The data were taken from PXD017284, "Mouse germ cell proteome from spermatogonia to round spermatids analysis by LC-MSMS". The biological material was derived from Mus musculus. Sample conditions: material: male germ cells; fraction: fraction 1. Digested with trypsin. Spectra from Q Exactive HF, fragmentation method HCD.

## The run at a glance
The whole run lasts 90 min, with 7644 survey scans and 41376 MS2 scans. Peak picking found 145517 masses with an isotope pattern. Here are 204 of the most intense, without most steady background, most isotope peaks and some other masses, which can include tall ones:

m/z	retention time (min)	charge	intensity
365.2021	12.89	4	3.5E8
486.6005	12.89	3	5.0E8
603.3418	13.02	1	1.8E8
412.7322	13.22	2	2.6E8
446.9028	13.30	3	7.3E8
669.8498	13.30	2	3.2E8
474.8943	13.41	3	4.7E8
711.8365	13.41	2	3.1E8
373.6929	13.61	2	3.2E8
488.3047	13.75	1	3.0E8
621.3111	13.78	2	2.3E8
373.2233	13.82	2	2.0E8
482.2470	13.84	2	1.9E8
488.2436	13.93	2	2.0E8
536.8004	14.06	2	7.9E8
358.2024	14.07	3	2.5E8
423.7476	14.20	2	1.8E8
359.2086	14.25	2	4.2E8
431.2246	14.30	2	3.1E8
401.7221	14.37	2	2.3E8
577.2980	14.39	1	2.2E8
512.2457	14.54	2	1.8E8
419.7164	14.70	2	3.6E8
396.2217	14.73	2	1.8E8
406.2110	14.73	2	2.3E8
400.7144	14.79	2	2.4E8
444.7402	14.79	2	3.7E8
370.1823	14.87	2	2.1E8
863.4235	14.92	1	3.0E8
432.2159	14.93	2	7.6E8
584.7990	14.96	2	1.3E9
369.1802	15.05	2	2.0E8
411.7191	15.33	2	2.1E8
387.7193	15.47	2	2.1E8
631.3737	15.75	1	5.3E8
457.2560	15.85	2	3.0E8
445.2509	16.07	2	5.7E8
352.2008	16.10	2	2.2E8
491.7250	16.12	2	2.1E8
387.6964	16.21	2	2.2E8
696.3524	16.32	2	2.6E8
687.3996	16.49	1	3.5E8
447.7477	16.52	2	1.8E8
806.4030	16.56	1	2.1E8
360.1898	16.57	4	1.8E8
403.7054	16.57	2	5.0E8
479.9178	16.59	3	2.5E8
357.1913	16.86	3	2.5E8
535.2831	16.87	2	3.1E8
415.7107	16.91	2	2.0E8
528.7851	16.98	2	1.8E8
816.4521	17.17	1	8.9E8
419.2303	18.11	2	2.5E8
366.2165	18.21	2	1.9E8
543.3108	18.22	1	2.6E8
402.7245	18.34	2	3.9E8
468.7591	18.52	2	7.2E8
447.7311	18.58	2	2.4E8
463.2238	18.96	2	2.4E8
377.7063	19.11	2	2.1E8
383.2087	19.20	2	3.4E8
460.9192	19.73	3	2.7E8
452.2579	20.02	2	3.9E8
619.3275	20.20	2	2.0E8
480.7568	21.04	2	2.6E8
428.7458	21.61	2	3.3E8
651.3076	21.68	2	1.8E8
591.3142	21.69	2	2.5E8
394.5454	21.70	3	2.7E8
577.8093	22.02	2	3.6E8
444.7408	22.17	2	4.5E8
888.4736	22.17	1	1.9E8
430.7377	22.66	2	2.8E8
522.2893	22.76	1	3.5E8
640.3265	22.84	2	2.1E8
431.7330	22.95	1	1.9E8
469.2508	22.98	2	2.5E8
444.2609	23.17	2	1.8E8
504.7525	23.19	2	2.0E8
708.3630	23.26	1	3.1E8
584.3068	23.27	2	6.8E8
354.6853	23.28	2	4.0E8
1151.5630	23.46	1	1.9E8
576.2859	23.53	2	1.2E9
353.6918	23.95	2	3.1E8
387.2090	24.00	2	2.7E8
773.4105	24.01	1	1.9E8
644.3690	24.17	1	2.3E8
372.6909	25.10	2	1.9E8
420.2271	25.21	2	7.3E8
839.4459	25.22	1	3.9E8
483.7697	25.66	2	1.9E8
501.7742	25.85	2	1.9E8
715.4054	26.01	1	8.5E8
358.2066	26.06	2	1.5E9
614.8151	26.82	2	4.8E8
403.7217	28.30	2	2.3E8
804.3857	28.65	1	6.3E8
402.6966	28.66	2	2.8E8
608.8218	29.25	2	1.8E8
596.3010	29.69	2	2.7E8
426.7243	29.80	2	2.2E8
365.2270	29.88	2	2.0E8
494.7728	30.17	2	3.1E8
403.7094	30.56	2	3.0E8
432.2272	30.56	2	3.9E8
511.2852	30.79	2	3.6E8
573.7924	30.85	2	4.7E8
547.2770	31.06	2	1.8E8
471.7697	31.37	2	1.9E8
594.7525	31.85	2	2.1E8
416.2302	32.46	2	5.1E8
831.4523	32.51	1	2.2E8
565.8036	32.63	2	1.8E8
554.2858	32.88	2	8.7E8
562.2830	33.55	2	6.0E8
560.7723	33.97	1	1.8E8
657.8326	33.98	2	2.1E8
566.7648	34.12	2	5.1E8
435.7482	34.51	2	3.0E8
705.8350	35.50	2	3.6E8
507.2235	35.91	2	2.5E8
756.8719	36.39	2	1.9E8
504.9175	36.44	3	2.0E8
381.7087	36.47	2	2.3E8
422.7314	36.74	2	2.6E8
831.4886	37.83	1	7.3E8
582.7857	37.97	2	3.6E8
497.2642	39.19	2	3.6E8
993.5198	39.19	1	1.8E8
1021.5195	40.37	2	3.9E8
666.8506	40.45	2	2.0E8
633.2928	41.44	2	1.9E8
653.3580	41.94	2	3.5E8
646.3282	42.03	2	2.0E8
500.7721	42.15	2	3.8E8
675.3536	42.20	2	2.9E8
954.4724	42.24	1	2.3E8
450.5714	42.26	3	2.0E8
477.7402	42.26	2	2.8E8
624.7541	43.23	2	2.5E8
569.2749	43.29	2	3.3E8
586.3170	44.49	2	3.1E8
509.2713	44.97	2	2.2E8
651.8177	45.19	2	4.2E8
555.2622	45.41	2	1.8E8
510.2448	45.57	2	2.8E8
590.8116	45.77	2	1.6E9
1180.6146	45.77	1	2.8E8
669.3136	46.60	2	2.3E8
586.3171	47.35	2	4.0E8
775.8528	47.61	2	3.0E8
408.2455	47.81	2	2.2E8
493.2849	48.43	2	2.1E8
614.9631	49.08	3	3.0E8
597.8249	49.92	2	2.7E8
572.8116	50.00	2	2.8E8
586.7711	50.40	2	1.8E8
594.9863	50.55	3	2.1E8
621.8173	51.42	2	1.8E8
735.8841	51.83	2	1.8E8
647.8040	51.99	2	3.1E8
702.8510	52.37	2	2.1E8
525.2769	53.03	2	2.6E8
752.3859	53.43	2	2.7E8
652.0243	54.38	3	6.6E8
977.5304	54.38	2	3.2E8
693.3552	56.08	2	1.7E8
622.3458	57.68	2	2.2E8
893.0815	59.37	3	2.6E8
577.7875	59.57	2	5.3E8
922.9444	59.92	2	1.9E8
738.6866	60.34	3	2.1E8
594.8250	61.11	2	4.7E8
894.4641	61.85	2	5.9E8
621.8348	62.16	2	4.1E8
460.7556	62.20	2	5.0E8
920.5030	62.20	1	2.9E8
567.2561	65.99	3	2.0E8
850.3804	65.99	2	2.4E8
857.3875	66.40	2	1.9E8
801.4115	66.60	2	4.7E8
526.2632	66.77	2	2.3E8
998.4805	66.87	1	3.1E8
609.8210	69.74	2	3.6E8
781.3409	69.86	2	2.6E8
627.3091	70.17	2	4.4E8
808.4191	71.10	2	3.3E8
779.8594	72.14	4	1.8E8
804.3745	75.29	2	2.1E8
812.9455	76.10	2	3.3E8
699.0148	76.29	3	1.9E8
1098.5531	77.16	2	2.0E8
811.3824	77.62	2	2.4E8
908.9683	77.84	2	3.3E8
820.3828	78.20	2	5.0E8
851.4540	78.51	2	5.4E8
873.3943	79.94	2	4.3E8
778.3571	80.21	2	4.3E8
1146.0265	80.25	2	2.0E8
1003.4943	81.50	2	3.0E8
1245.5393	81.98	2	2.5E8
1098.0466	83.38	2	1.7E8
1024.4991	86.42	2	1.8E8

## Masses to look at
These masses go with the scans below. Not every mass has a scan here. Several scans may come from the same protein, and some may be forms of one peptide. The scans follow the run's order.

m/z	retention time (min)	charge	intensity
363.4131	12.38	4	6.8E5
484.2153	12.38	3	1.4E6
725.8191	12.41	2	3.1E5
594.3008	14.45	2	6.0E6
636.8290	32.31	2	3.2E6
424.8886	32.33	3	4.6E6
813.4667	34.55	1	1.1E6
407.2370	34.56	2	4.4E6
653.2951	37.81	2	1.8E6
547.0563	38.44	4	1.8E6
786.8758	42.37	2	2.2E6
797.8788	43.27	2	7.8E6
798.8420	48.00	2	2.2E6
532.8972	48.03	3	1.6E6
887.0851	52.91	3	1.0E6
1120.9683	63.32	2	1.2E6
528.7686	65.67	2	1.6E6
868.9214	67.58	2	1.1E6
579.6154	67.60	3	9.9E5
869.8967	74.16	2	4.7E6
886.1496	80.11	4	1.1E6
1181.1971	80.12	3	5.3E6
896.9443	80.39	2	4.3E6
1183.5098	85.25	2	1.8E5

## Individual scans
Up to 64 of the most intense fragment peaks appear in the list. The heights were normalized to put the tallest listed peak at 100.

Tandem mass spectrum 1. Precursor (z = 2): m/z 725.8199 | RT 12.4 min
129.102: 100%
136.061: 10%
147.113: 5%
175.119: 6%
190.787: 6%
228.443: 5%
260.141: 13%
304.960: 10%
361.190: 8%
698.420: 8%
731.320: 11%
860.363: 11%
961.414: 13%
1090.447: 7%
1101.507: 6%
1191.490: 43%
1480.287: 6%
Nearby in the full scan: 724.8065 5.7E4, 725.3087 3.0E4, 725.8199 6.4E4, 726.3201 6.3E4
Peak identities: y1 175.119; b2 260.141; b3 361.190; y6 731.320; y7 860.363; y8 961.414; y9 1090.447; y10 1191.490
Peptide candidates:
1. MKTETESHSNMR (confidence 0.99)
Protein: Pericentriolar material 1 protein (Pcm1, Q9R0L6)

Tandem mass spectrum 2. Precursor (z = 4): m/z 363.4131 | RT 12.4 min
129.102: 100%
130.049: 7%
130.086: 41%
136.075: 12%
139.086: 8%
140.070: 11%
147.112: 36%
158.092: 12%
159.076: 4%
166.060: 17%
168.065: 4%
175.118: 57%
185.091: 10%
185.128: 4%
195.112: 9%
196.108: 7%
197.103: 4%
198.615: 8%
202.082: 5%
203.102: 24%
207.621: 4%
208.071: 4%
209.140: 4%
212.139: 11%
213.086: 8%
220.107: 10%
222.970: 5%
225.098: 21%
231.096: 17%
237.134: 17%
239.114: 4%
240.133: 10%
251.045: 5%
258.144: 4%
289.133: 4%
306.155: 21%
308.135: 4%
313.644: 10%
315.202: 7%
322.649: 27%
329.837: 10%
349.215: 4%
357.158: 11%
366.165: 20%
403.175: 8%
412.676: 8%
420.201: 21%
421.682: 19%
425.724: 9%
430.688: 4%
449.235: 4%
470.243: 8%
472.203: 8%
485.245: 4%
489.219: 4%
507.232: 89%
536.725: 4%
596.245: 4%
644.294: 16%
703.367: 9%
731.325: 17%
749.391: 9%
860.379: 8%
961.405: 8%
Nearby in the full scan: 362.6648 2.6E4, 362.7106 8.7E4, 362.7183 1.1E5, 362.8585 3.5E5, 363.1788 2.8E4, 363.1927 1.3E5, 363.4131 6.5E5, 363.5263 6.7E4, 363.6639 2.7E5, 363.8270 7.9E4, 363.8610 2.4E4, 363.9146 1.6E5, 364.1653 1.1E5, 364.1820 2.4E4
Same neutral mass as scan 1, in a different charge state and at about the same time. Recurring here: scan 1's y1, y6, y7 and y8.
Peak identities: y1-NH3 158.092; y1 175.118; internal SH-CO 197.103; internal SN 202.082; internal TE-CO 203.102; internal TE-H2O 213.086; internal SH 225.098; internal TE 231.096; y2-NH3 289.133; y2 306.155; y5-H2O(2+) 313.644; y5(2+) 322.649; y6-H2O(2+) 357.158; y6(2+) 366.165; y3-NH3 403.175; y3 420.201; y7-H2O(2+) 421.682; y7(2+) 430.688; y8-H2O(2+) 472.203; y4-H2O 489.219; y4 507.232; y9-H2O(2+) 536.725; y5 644.294; y6 731.325; y7 860.379; y8 961.405
Peptide candidates:
1. MKTETESHSNMR (confidence 0.99)
Protein: Pericentriolar material 1 protein (Pcm1, Q9R0L6)

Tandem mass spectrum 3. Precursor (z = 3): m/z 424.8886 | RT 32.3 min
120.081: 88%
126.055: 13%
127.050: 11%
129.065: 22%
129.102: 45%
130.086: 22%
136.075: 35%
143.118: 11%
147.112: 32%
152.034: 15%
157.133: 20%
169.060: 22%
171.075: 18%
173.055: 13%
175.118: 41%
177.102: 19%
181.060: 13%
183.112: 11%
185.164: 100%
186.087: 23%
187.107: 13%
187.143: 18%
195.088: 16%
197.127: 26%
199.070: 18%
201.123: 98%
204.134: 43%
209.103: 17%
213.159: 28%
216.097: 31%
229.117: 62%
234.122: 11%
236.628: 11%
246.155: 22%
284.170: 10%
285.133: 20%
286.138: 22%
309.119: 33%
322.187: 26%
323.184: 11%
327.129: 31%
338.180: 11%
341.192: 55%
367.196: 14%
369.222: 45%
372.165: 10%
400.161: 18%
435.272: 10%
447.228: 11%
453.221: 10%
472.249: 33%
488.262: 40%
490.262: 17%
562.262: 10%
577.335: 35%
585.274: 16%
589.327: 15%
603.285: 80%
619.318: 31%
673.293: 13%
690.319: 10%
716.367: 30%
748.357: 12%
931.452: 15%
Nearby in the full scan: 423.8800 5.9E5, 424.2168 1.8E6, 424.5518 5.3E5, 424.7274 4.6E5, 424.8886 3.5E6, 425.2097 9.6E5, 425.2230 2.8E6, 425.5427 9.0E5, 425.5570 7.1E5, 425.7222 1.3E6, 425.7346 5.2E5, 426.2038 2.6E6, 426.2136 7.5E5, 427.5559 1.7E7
Peak identities: F immonium 120.081; y1-H2O 129.102; y1-NH3 130.086; y1 147.112; a2 185.164; y2-NH3 187.107; y2 204.134; b2 213.159; y3-H2O 323.184; y3 341.192; internal N(deam)FH 400.161; y4 488.262; y5 603.285; y6 716.367; y8 931.452
Peptide candidates:
1. IVESQIN(deam)FHGK (confidence 0.99)
Protein: Deleted in azoospermia-like (Dazl, Q64368)

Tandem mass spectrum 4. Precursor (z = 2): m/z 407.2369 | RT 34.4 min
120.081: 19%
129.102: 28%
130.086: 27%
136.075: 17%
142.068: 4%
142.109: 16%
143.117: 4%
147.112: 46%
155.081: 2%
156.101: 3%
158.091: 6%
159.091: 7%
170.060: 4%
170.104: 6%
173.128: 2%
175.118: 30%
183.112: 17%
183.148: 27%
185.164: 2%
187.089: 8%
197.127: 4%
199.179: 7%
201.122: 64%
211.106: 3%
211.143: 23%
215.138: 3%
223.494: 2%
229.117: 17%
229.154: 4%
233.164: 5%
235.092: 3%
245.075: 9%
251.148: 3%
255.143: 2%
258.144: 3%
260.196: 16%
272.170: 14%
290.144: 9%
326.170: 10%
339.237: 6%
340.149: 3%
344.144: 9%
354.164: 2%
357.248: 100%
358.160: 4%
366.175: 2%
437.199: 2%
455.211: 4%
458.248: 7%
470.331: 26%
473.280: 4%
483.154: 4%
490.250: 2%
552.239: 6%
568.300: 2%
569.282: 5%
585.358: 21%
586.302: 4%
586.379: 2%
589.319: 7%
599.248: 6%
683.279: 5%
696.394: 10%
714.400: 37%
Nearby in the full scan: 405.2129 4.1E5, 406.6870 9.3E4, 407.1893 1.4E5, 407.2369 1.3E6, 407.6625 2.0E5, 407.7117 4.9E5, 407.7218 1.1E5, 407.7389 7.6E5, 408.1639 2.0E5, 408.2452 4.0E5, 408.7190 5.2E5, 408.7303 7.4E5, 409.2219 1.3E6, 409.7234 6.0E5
Peak identities: y1-H2O 129.102; y1-NH3 130.086; y1 147.112; internal LP-CO 183.148; a2 201.122; b2-H2O 211.106; internal LP 211.143; b2 229.117; internal ED 245.075; y2 260.196; internal DLP 326.170; y3-H2O 339.237; internal EDL-H2O 340.149; b3 344.144; y3 357.248; internal EDL 358.160; internal EDLP 455.211; y4 470.331; y5 585.358; y6-H2O 696.394; y6 714.400
Peptide candidates:
1. VEDLPLK (confidence 0.99)
Protein: Pericentriolar material 1 protein (Pcm1, Q9R0L6)

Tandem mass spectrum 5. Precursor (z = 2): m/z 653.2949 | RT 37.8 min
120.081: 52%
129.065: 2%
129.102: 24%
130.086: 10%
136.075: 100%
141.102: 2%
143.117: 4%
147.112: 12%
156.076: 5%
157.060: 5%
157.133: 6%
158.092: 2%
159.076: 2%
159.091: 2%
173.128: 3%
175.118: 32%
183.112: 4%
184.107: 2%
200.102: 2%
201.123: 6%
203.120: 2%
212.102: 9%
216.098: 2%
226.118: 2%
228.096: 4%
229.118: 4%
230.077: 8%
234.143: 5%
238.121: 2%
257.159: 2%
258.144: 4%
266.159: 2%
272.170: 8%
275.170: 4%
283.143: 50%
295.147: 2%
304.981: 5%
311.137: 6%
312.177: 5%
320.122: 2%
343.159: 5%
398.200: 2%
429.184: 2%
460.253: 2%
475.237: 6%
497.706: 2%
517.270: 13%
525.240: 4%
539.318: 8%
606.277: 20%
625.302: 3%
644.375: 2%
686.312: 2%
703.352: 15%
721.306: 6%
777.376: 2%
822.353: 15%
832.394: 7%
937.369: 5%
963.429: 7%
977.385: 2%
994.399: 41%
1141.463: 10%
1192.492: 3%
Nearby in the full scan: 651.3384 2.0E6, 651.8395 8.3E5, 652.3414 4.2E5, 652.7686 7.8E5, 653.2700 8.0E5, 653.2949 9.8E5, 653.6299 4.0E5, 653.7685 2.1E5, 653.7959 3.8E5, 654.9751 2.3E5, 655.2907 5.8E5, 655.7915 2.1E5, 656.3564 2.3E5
Peak identities: y1-H2O 129.102; y1-NH3 130.086; y1 147.112; W immonium 159.091; a2 201.123; b2 229.118; y2-H2O 257.159; y2-NH3 258.144; y2 275.170; b3 343.159; y4 460.253; y5 517.270; y6 703.352; y7 832.394; y8 963.429; b10-H2O 1141.463; y10 1192.492
Peptide candidates:
1. LN(deam)NMEWGGQQK (confidence 0.98)
Protein: Pericentriolar material 1 protein (Pcm1, Q9R0L6)

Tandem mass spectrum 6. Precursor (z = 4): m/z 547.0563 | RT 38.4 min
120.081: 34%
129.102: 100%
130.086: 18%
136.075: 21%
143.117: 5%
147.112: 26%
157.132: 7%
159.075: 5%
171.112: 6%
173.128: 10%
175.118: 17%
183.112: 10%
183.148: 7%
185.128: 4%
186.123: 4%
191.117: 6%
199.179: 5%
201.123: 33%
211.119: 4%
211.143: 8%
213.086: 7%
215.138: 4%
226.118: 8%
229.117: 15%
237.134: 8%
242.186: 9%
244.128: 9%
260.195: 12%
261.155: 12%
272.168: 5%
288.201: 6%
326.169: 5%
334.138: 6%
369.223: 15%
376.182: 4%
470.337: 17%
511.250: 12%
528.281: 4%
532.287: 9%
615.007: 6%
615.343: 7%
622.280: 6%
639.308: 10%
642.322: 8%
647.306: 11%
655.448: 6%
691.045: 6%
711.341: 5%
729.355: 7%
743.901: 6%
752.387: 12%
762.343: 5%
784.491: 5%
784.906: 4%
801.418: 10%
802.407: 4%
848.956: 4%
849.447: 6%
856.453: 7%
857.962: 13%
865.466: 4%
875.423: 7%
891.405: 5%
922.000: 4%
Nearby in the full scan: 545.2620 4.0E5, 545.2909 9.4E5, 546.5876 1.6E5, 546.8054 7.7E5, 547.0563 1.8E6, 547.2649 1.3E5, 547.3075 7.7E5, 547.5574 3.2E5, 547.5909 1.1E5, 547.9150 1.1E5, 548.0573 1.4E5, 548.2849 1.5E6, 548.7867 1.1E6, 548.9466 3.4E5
Peak identities: no ion series assigned
Peptide candidates: unknown

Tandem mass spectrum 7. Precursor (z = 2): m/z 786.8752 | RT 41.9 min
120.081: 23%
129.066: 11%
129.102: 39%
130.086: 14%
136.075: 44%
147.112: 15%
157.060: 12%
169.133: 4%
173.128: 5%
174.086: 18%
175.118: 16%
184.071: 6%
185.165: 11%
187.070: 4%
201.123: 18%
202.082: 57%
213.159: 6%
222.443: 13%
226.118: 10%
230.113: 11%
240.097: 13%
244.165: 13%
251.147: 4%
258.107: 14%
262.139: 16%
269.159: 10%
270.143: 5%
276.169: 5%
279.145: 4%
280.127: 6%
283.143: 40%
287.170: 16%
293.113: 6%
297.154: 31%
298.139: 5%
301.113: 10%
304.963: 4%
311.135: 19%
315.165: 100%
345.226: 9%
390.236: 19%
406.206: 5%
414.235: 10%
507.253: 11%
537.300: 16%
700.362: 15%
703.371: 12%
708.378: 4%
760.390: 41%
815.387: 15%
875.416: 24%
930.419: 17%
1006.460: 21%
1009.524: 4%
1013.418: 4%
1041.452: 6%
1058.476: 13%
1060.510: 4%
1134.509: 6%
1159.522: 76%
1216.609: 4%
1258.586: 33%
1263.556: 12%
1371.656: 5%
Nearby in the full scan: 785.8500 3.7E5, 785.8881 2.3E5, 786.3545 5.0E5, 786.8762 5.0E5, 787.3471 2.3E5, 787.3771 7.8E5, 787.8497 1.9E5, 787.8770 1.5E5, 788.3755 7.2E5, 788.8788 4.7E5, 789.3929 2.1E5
Peak identities: F immonium 120.081; y1-H2O 129.102; y1-NH3 130.086; Y immonium 136.075; y1 147.112; internal SL-CO 173.128; a2 174.086; b2-H2O 184.071; internal LV-CO 185.165; internal SL 201.123; b2 202.082; internal LV 213.159; internal TQ 230.113; y2 262.139; internal FK 276.169; internal YF-CO 283.143; a3 287.170; b3-H2O 297.154; b3-NH3 298.139; internal YF 311.135; b3 315.165; y3 390.236; b4 414.235; y4 537.300; y5 700.362; y6 815.387; y7 930.419; y8-NH3 1041.452; y8 1058.476; y9 1159.522; y10 1258.586; y11 1371.656
Peptide candidates:
1. NSLVTQDDYFKDK (confidence 0.99)
Protein: Deleted in azoospermia-like (Dazl, Q64368)

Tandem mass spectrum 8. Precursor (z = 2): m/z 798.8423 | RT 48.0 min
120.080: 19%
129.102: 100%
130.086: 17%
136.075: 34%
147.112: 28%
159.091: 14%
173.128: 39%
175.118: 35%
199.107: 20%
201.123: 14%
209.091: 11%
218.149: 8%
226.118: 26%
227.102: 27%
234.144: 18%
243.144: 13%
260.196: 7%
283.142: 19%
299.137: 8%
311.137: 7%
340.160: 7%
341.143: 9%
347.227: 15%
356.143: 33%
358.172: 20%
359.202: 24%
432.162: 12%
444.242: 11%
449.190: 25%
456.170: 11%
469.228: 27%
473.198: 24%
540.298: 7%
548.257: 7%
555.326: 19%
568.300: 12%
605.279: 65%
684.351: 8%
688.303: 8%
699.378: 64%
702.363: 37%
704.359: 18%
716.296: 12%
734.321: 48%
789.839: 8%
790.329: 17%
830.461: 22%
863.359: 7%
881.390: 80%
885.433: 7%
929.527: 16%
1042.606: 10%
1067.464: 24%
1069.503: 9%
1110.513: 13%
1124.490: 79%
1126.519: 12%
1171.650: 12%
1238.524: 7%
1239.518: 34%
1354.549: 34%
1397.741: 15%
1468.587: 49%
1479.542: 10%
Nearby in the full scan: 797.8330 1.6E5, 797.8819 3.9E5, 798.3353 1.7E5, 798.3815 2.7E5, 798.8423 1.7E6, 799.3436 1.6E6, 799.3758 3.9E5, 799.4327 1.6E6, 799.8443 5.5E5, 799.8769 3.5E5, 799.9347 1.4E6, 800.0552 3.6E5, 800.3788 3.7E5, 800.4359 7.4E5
Peak identities: F immonium 120.080; W immonium 159.091; y1 175.118; b2-NH3 226.118; b2 243.144; b3-H2O 340.160; b3-NH3 341.143; b3 358.172; y3-NH3 432.162; y3 449.190; b4-NH3 456.170; b4 473.198; y4 548.257; y5 605.279; a6 688.303; b6 716.296; y6 734.321; prec-H2O(2+) 789.839; prec-NH3(2+) 790.329; b7 863.359; y7 881.390; y8 1067.464; y9 1124.490; y10 1239.518; y11 1354.549; y12 1468.587
Peptide candidates:
1. KNDDGWFEGVC(cam)NR (confidence 0.99)
Protein: Abl interactor 1 (Abi1, Q8CBW3)
Probably co-isolated: TVPEELVKPEELSK [z=2] - y1 147.112; b2 201.123; y2 234.144; y3 347.227; y6 702.363; y7 830.461; y8 929.527; y9 1042.606; y10 1171.650; y12 1397.741

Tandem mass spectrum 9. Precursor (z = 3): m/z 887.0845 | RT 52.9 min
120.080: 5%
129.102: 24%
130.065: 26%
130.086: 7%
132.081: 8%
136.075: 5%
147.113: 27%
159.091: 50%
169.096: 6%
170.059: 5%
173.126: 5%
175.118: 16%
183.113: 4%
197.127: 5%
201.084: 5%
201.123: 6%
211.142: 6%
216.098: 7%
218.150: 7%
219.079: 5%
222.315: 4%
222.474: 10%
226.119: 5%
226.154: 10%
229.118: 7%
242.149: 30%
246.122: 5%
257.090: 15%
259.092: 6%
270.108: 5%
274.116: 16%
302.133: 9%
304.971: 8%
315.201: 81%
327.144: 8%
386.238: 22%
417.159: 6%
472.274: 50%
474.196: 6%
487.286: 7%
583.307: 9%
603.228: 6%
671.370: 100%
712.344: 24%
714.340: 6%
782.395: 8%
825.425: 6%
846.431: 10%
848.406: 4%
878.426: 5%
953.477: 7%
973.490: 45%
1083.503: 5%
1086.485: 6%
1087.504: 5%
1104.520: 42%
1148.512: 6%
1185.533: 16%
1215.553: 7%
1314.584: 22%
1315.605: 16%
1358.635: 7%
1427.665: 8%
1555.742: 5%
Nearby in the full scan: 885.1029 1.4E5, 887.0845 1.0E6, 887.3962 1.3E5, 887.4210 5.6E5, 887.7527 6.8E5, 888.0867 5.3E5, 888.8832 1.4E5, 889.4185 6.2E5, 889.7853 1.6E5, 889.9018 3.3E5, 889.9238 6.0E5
Peak identities: y1-H2O 129.102; y1-NH3 130.086; y1 147.113; W immonium 159.091; internal AP 169.096; internal AE 201.084; y2-NH3 201.123; internal SQ 216.098; y2 218.150; internal MS 219.079; internal QP 226.119; internal PK 226.154; internal EV 229.118; internal LQ 242.149; a2 246.122; internal EE 259.092; b2 274.116; y3 315.201; b3-H2O 327.144; y4 386.238; internal SAEE 417.159; b4 474.196; y5 487.286; internal PKEEV 583.307; y7 671.370; internal PKEEVE 712.344; b12(2+) 714.340; y8-NH3 782.395; y10 973.490; b9 1086.485; y11-NH3 1087.504; y11 1104.520; b10 1185.533; y12-NH3 1215.553; b11 1314.584; b12 1427.665; b13 1555.742
Peptide candidates:
1. WSAEEPKEEVELQMSSQPSTAPAK (confidence 0.99)
Protein: Developmental pluripotency-associated protein 4 (Dppa4, Q8CCG4)

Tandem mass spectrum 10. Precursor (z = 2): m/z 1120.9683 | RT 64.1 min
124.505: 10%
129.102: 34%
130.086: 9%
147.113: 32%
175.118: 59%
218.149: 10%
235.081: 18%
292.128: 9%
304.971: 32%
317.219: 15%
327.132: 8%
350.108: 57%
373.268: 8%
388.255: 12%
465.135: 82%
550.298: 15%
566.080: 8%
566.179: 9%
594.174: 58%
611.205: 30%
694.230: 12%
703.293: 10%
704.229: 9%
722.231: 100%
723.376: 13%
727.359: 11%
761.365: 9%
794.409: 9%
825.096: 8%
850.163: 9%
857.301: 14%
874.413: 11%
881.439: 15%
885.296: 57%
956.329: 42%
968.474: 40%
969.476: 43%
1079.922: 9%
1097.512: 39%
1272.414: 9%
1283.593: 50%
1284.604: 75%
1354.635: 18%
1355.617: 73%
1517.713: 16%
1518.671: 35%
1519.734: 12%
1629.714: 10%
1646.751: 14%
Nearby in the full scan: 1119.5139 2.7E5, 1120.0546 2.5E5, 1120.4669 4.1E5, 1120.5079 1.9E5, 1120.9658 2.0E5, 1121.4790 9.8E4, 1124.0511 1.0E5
Peak identities: no ion series assigned
Peptide candidates: no reliable match

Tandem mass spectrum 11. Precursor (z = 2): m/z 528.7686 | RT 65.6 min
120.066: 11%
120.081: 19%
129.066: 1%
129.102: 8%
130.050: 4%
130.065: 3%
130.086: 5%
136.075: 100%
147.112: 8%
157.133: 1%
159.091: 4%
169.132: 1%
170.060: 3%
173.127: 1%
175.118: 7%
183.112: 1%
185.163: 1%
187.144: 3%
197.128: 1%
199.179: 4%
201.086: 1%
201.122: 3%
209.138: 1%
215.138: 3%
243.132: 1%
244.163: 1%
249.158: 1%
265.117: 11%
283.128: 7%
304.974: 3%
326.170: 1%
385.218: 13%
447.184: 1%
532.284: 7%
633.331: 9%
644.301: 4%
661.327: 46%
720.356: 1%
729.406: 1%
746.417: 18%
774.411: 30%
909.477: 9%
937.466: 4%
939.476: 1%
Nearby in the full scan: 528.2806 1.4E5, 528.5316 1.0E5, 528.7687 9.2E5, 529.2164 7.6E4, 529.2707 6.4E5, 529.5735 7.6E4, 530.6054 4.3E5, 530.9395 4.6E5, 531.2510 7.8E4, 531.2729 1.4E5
Peak identities: y1 120.066; F immonium 120.081; Y immonium 136.075; internal EL-CO 215.138; internal EL 243.132; y2-H2O 265.117; y2 283.128; b3 385.218; b4 532.284; a5 633.331; b5-NH3 644.301; b5 661.327; a6 746.417; b6 774.411; a7 909.477; b7 937.466
Peptide candidates:
1. RIDFELYT (confidence 0.99)
Protein: CD2 antigen cytoplasmic tail-binding protein 2 (Cd2bp2, Q9CWK3)

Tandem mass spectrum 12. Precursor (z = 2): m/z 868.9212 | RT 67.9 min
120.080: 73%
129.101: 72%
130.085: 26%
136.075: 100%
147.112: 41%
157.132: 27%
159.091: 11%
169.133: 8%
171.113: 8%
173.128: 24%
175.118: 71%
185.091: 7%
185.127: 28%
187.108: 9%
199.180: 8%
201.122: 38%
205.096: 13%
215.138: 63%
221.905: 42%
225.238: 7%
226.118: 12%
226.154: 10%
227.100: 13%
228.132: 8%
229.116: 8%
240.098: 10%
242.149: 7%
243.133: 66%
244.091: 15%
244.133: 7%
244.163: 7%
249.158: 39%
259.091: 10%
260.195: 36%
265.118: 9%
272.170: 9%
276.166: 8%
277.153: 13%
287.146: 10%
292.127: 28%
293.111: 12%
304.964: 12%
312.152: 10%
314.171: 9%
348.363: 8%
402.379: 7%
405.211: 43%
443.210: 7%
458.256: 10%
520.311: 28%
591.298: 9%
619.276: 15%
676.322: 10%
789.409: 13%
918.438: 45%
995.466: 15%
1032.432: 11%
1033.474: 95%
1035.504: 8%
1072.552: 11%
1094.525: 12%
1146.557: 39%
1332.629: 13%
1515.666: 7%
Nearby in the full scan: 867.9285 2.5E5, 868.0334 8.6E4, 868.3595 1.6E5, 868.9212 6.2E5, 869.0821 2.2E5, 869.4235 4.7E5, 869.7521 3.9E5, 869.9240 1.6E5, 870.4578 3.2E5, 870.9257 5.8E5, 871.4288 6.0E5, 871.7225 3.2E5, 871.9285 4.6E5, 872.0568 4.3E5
Peak identities: Y immonium 136.075; W immonium 159.091; y1 175.118; a2 249.158; y2 276.166; b2 277.153; b3 405.211; y6 676.322; y7 789.409; y9 1033.474; y10 1146.557; b11 1332.629
Peptide candidates:
1. IYQWIN(deam)ELSSPETR (confidence 0.99)
Protein: CCR4-NOT transcription complex subunit 9 (Cnot9, Q9JKY0)

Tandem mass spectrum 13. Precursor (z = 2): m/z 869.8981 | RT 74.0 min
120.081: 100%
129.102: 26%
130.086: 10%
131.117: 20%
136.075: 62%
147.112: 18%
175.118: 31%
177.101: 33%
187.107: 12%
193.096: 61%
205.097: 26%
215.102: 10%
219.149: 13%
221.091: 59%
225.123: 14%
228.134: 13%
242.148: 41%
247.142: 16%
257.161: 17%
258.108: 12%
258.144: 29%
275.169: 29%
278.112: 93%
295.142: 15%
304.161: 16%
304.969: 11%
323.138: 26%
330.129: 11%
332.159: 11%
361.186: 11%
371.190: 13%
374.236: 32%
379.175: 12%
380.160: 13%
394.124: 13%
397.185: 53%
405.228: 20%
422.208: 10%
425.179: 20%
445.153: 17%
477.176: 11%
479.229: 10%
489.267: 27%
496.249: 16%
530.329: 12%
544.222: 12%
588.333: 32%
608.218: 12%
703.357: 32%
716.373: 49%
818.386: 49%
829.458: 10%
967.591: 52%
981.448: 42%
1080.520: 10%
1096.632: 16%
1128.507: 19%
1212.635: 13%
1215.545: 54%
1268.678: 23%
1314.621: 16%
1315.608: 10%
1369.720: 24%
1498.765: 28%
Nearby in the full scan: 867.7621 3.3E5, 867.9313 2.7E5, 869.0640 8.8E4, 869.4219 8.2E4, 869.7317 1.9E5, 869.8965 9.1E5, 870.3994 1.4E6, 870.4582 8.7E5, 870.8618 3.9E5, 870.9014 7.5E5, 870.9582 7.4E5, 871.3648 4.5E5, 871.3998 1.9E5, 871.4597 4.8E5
Peak identities: F immonium 120.081; y1-H2O 129.102; y1-NH3 130.086; Y immonium 136.075; y1 147.112; internal GF-CO 177.101; internal VS 187.107; a2 193.096; internal GF 205.097; internal DV 215.102; internal FV-CO 219.149; b2 221.091; internal VQ 228.134; internal FV 247.142; y2-H2O 257.161; y2-NH3 258.144; y2 275.169; b3 278.112; internal N(deam)DV 330.129; y3 374.236; internal YN(deam)D 394.124; a4 397.185; b4 425.179; internal N(deam)DVD 445.153; y4 489.267; y5 588.333; y6 703.357; y7 818.386; y8 981.448; y9 1128.507; y10 1215.545; y11 1314.621
Peptide candidates:
1. GYGFVSFYN(deam)DVDVQK (confidence 0.99)
Protein: Deleted in azoospermia-like (Dazl, Q64368)

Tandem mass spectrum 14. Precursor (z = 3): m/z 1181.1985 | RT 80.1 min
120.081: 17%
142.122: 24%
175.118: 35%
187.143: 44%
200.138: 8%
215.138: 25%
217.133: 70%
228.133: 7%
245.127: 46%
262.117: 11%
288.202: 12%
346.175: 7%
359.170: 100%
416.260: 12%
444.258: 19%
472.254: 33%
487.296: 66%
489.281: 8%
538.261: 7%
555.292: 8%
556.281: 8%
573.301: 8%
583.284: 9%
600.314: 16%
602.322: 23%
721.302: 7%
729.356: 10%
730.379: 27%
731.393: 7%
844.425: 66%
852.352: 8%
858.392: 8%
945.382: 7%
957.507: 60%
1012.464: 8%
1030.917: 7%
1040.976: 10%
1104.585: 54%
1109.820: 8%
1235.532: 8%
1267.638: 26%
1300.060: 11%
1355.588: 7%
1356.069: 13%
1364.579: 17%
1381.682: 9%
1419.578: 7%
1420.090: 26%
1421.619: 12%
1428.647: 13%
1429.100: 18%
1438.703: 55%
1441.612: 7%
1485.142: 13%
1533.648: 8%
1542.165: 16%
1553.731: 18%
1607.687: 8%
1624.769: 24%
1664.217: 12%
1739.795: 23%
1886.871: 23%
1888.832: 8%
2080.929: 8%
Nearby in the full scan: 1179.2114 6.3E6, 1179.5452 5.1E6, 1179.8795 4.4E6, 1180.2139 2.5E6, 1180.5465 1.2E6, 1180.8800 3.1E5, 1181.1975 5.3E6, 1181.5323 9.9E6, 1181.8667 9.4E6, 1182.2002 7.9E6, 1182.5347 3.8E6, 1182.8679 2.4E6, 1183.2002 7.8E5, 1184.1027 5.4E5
Peak identities: F immonium 120.081; y1 175.118; a2 187.143; internal NL-CO 200.138; b2 215.138; internal PF-CO 217.133; internal NL 228.133; internal PF 245.127; internal FN 262.117; y2 288.202; internal TPF 346.175; internal PFN 359.170; y3 416.260; internal PFNL 472.254; y4 487.296; internal NYFL 538.261; b5-H2O 555.292; b5 573.301; internal PFNLQ 600.314; y5 602.322; internal PFNLQE 729.356; y6 730.379; y7 844.425; y8 957.507; y17(2+) 1012.464; y18(2+) 1040.976; y9 1104.585; y28(3+) 1109.820; y21(2+) 1235.532; y10 1267.638; y22(2+) 1300.060; y23-NH3(2+) 1356.069; y23(2+) 1364.579; y11 1381.682; y24-NH3(2+) 1420.090; y12 1438.703; y25(2+) 1485.142; y26-NH3(2+) 1533.648; y26(2+) 1542.165; y13 1553.731; y14 1624.769; y28(2+) 1664.217; y15 1739.795; y16 1886.871; y18 2080.929
Peptide candidates:
1. ITPFNLQEEMEEGHFDADGNYFLNQDAQIR (confidence 0.99)
Protein: CD2 antigen cytoplasmic tail-binding protein 2 (Cd2bp2, Q9CWK3)

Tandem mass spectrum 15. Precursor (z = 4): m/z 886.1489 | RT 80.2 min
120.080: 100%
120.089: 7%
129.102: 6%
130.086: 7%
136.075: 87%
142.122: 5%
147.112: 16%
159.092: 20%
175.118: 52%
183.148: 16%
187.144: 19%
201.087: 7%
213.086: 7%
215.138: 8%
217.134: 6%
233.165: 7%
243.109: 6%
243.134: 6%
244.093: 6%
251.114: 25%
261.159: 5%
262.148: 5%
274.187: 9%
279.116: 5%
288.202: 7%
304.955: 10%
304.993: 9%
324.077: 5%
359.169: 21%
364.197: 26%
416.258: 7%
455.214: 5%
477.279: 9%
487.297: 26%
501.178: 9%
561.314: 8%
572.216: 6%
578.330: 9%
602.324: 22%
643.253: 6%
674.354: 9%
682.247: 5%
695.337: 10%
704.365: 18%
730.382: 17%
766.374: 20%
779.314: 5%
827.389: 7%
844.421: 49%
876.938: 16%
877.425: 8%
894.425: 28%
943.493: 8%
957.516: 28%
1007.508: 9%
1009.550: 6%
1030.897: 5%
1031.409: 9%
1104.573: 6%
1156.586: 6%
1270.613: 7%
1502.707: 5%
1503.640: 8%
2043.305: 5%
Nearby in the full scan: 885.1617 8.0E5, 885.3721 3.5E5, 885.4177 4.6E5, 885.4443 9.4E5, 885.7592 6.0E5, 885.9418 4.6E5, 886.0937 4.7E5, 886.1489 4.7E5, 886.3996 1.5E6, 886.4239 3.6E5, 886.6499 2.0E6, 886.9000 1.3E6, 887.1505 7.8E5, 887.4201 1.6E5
Same neutral mass as scan 14, at another charge and at about the same time. Recurring here: that scan's y2, y3, y4, y5, y6, y7, y8 and y9.
Peak identities: F immonium 120.080; Y immonium 136.075; y1 175.118; a2 187.144; b2 215.138; internal FL-CO 233.165; internal NQ 243.109; internal QD 244.093; internal FL 261.159; y2 288.202; internal PFN 359.169; y3 416.258; y4 487.297; y5 602.324; y6 730.382; y7-NH3 827.389; y7 844.421; b8 943.493; y8 957.516; y9 1104.573
Peptide candidates:
1. ITPFNLQEEMEEGHFDADGNYFLNQDAQIR (confidence 0.90)
Protein: CD2 antigen cytoplasmic tail-binding protein 2 (Cd2bp2, Q9CWK3)

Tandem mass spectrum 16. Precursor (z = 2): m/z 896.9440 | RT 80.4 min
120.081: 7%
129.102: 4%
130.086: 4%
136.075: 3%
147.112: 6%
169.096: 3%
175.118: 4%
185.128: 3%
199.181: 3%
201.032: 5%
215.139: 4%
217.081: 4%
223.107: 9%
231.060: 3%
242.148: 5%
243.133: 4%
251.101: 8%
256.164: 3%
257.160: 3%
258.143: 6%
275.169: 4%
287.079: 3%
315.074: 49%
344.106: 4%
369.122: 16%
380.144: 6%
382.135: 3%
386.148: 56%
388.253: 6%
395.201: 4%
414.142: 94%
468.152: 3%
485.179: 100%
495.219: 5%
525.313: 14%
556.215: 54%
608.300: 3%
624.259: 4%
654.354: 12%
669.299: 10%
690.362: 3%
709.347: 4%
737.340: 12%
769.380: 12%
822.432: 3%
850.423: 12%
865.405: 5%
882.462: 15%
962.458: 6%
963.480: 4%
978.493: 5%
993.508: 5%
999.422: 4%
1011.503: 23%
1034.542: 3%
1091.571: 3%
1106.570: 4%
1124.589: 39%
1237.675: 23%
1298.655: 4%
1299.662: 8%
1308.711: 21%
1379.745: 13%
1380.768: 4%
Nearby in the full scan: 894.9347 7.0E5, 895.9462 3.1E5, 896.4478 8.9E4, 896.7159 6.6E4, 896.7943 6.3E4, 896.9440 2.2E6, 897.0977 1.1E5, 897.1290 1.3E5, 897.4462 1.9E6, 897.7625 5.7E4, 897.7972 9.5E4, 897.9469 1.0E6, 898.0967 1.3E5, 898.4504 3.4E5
Peak identities: y1-H2O 129.102; y1-NH3 130.086; y1 147.112; internal AI 185.128; b2 201.032; internal LE-CO 215.139; internal LQ 242.148; internal LE 243.133; internal AAI 256.164; y2-H2O 257.160; y2-NH3 258.143; y2 275.169; a3 287.079; b3 315.074; internal DEH 382.135; a4 386.148; y3 388.253; b4 414.142; b5-NH3 468.152; b5 485.179; internal LDEH 495.219; y4 525.313; b6 556.215; y5 654.354; b7 669.299; y6 769.380; y7 882.462; y8 1011.503; y9-H2O 1106.570; y9 1124.589; y10 1237.675; y11 1308.711; y12 1379.745
Peptide candidates:
1. C(pyrocam)GNVAAILELDEHLQK (confidence 0.75)
Protein: Serine/threonine-protein phosphatase 4 catalytic subunit (Ppp4c, P97470), if the peptide is right

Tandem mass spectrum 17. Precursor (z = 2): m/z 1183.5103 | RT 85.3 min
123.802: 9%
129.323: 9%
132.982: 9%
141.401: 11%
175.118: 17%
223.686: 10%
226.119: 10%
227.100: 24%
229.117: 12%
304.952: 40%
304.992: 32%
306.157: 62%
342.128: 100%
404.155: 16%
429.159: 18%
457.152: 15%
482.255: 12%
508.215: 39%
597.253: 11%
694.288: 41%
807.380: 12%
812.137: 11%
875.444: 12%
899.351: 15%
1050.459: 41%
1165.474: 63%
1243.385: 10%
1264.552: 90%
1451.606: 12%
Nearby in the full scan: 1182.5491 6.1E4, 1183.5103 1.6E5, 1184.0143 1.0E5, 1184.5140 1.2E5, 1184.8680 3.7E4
Peak identities: y1 175.118; internal PE 227.100; internal ID 229.117; y2 306.157; internal DPE 342.128; y3-NH3 404.155; internal PEDS 429.159; internal DPED 457.152; y4 508.215; y5 694.288; y6 807.380; y8 1050.459; y9 1165.474; y10 1264.552
Peptide candidates:
1. C(cam)VIDPEDSSVVDNELWSDMR (confidence 0.90)
Protein: Pericentriolar material 1 protein (Pcm1, Q9R0L6)

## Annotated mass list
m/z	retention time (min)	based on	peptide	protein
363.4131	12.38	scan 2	MKTETESHSNMR	Pcm1
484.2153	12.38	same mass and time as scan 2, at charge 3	MKTETESHSNMR	Pcm1
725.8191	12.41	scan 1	MKTETESHSNMR	Pcm1
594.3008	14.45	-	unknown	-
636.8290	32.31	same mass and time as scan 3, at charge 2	IVESQIN(deam)FHGK	Dazl
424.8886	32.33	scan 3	IVESQIN(deam)FHGK	Dazl
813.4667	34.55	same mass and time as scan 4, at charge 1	VEDLPLK	Pcm1
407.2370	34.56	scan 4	VEDLPLK	Pcm1
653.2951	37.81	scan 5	LN(deam)NMEWGGQQK	Pcm1
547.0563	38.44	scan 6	unknown	-
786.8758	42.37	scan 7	NSLVTQDDYFKDK	Dazl
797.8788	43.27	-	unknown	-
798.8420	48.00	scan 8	KNDDGWFEGVC(cam)NR	Abi1
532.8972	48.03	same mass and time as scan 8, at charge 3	KNDDGWFEGVC(cam)NR	Abi1
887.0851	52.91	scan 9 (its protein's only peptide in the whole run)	WSAEEPKEEVELQMSSQPSTAPAK	Dppa4 (rests on one peptide)
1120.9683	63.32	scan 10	unknown	-
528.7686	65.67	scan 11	RIDFELYT	Cd2bp2
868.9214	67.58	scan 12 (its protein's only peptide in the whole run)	IYQWIN(deam)ELSSPETR	Cnot9 (rests on one peptide)
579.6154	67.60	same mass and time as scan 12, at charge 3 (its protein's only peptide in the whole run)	IYQWIN(deam)ELSSPETR	Cnot9 (rests on one peptide)
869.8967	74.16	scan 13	GYGFVSFYN(deam)DVDVQK	Dazl
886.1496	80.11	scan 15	ITPFNLQEEMEEGHFDADGNYFLNQDAQIR	Cd2bp2
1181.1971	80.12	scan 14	ITPFNLQEEMEEGHFDADGNYFLNQDAQIR	Cd2bp2
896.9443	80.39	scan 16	C(pyrocam)GNVAAILELDEHLQK (uncertain)	Ppp4c, if the peptide is right
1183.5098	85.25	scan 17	C(cam)VIDPEDSSVVDNELWSDMR	Pcm1

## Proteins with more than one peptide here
- Scans 1, 2, 4, 5 and 17: 4 peptides of Pericentriolar material 1 protein (Pcm1, Q9R0L6). These scans cover residues 29-39, 806-825, 1528-1539 and 1967-1973 of its 2025 residues.
- Scans 3, 7 and 13: 3 peptides of Deleted in azoospermia-like (Dazl, Q64368). These scans cover residues 81-106 and 268-280 of its 298 residues.
- Scans 11, 14 and 15: 2 peptides of CD2 antigen cytoplasmic tail-binding protein 2 (Cd2bp2, Q9CWK3). These scans cover residues 86-115 and 335-342 of its 342 residues.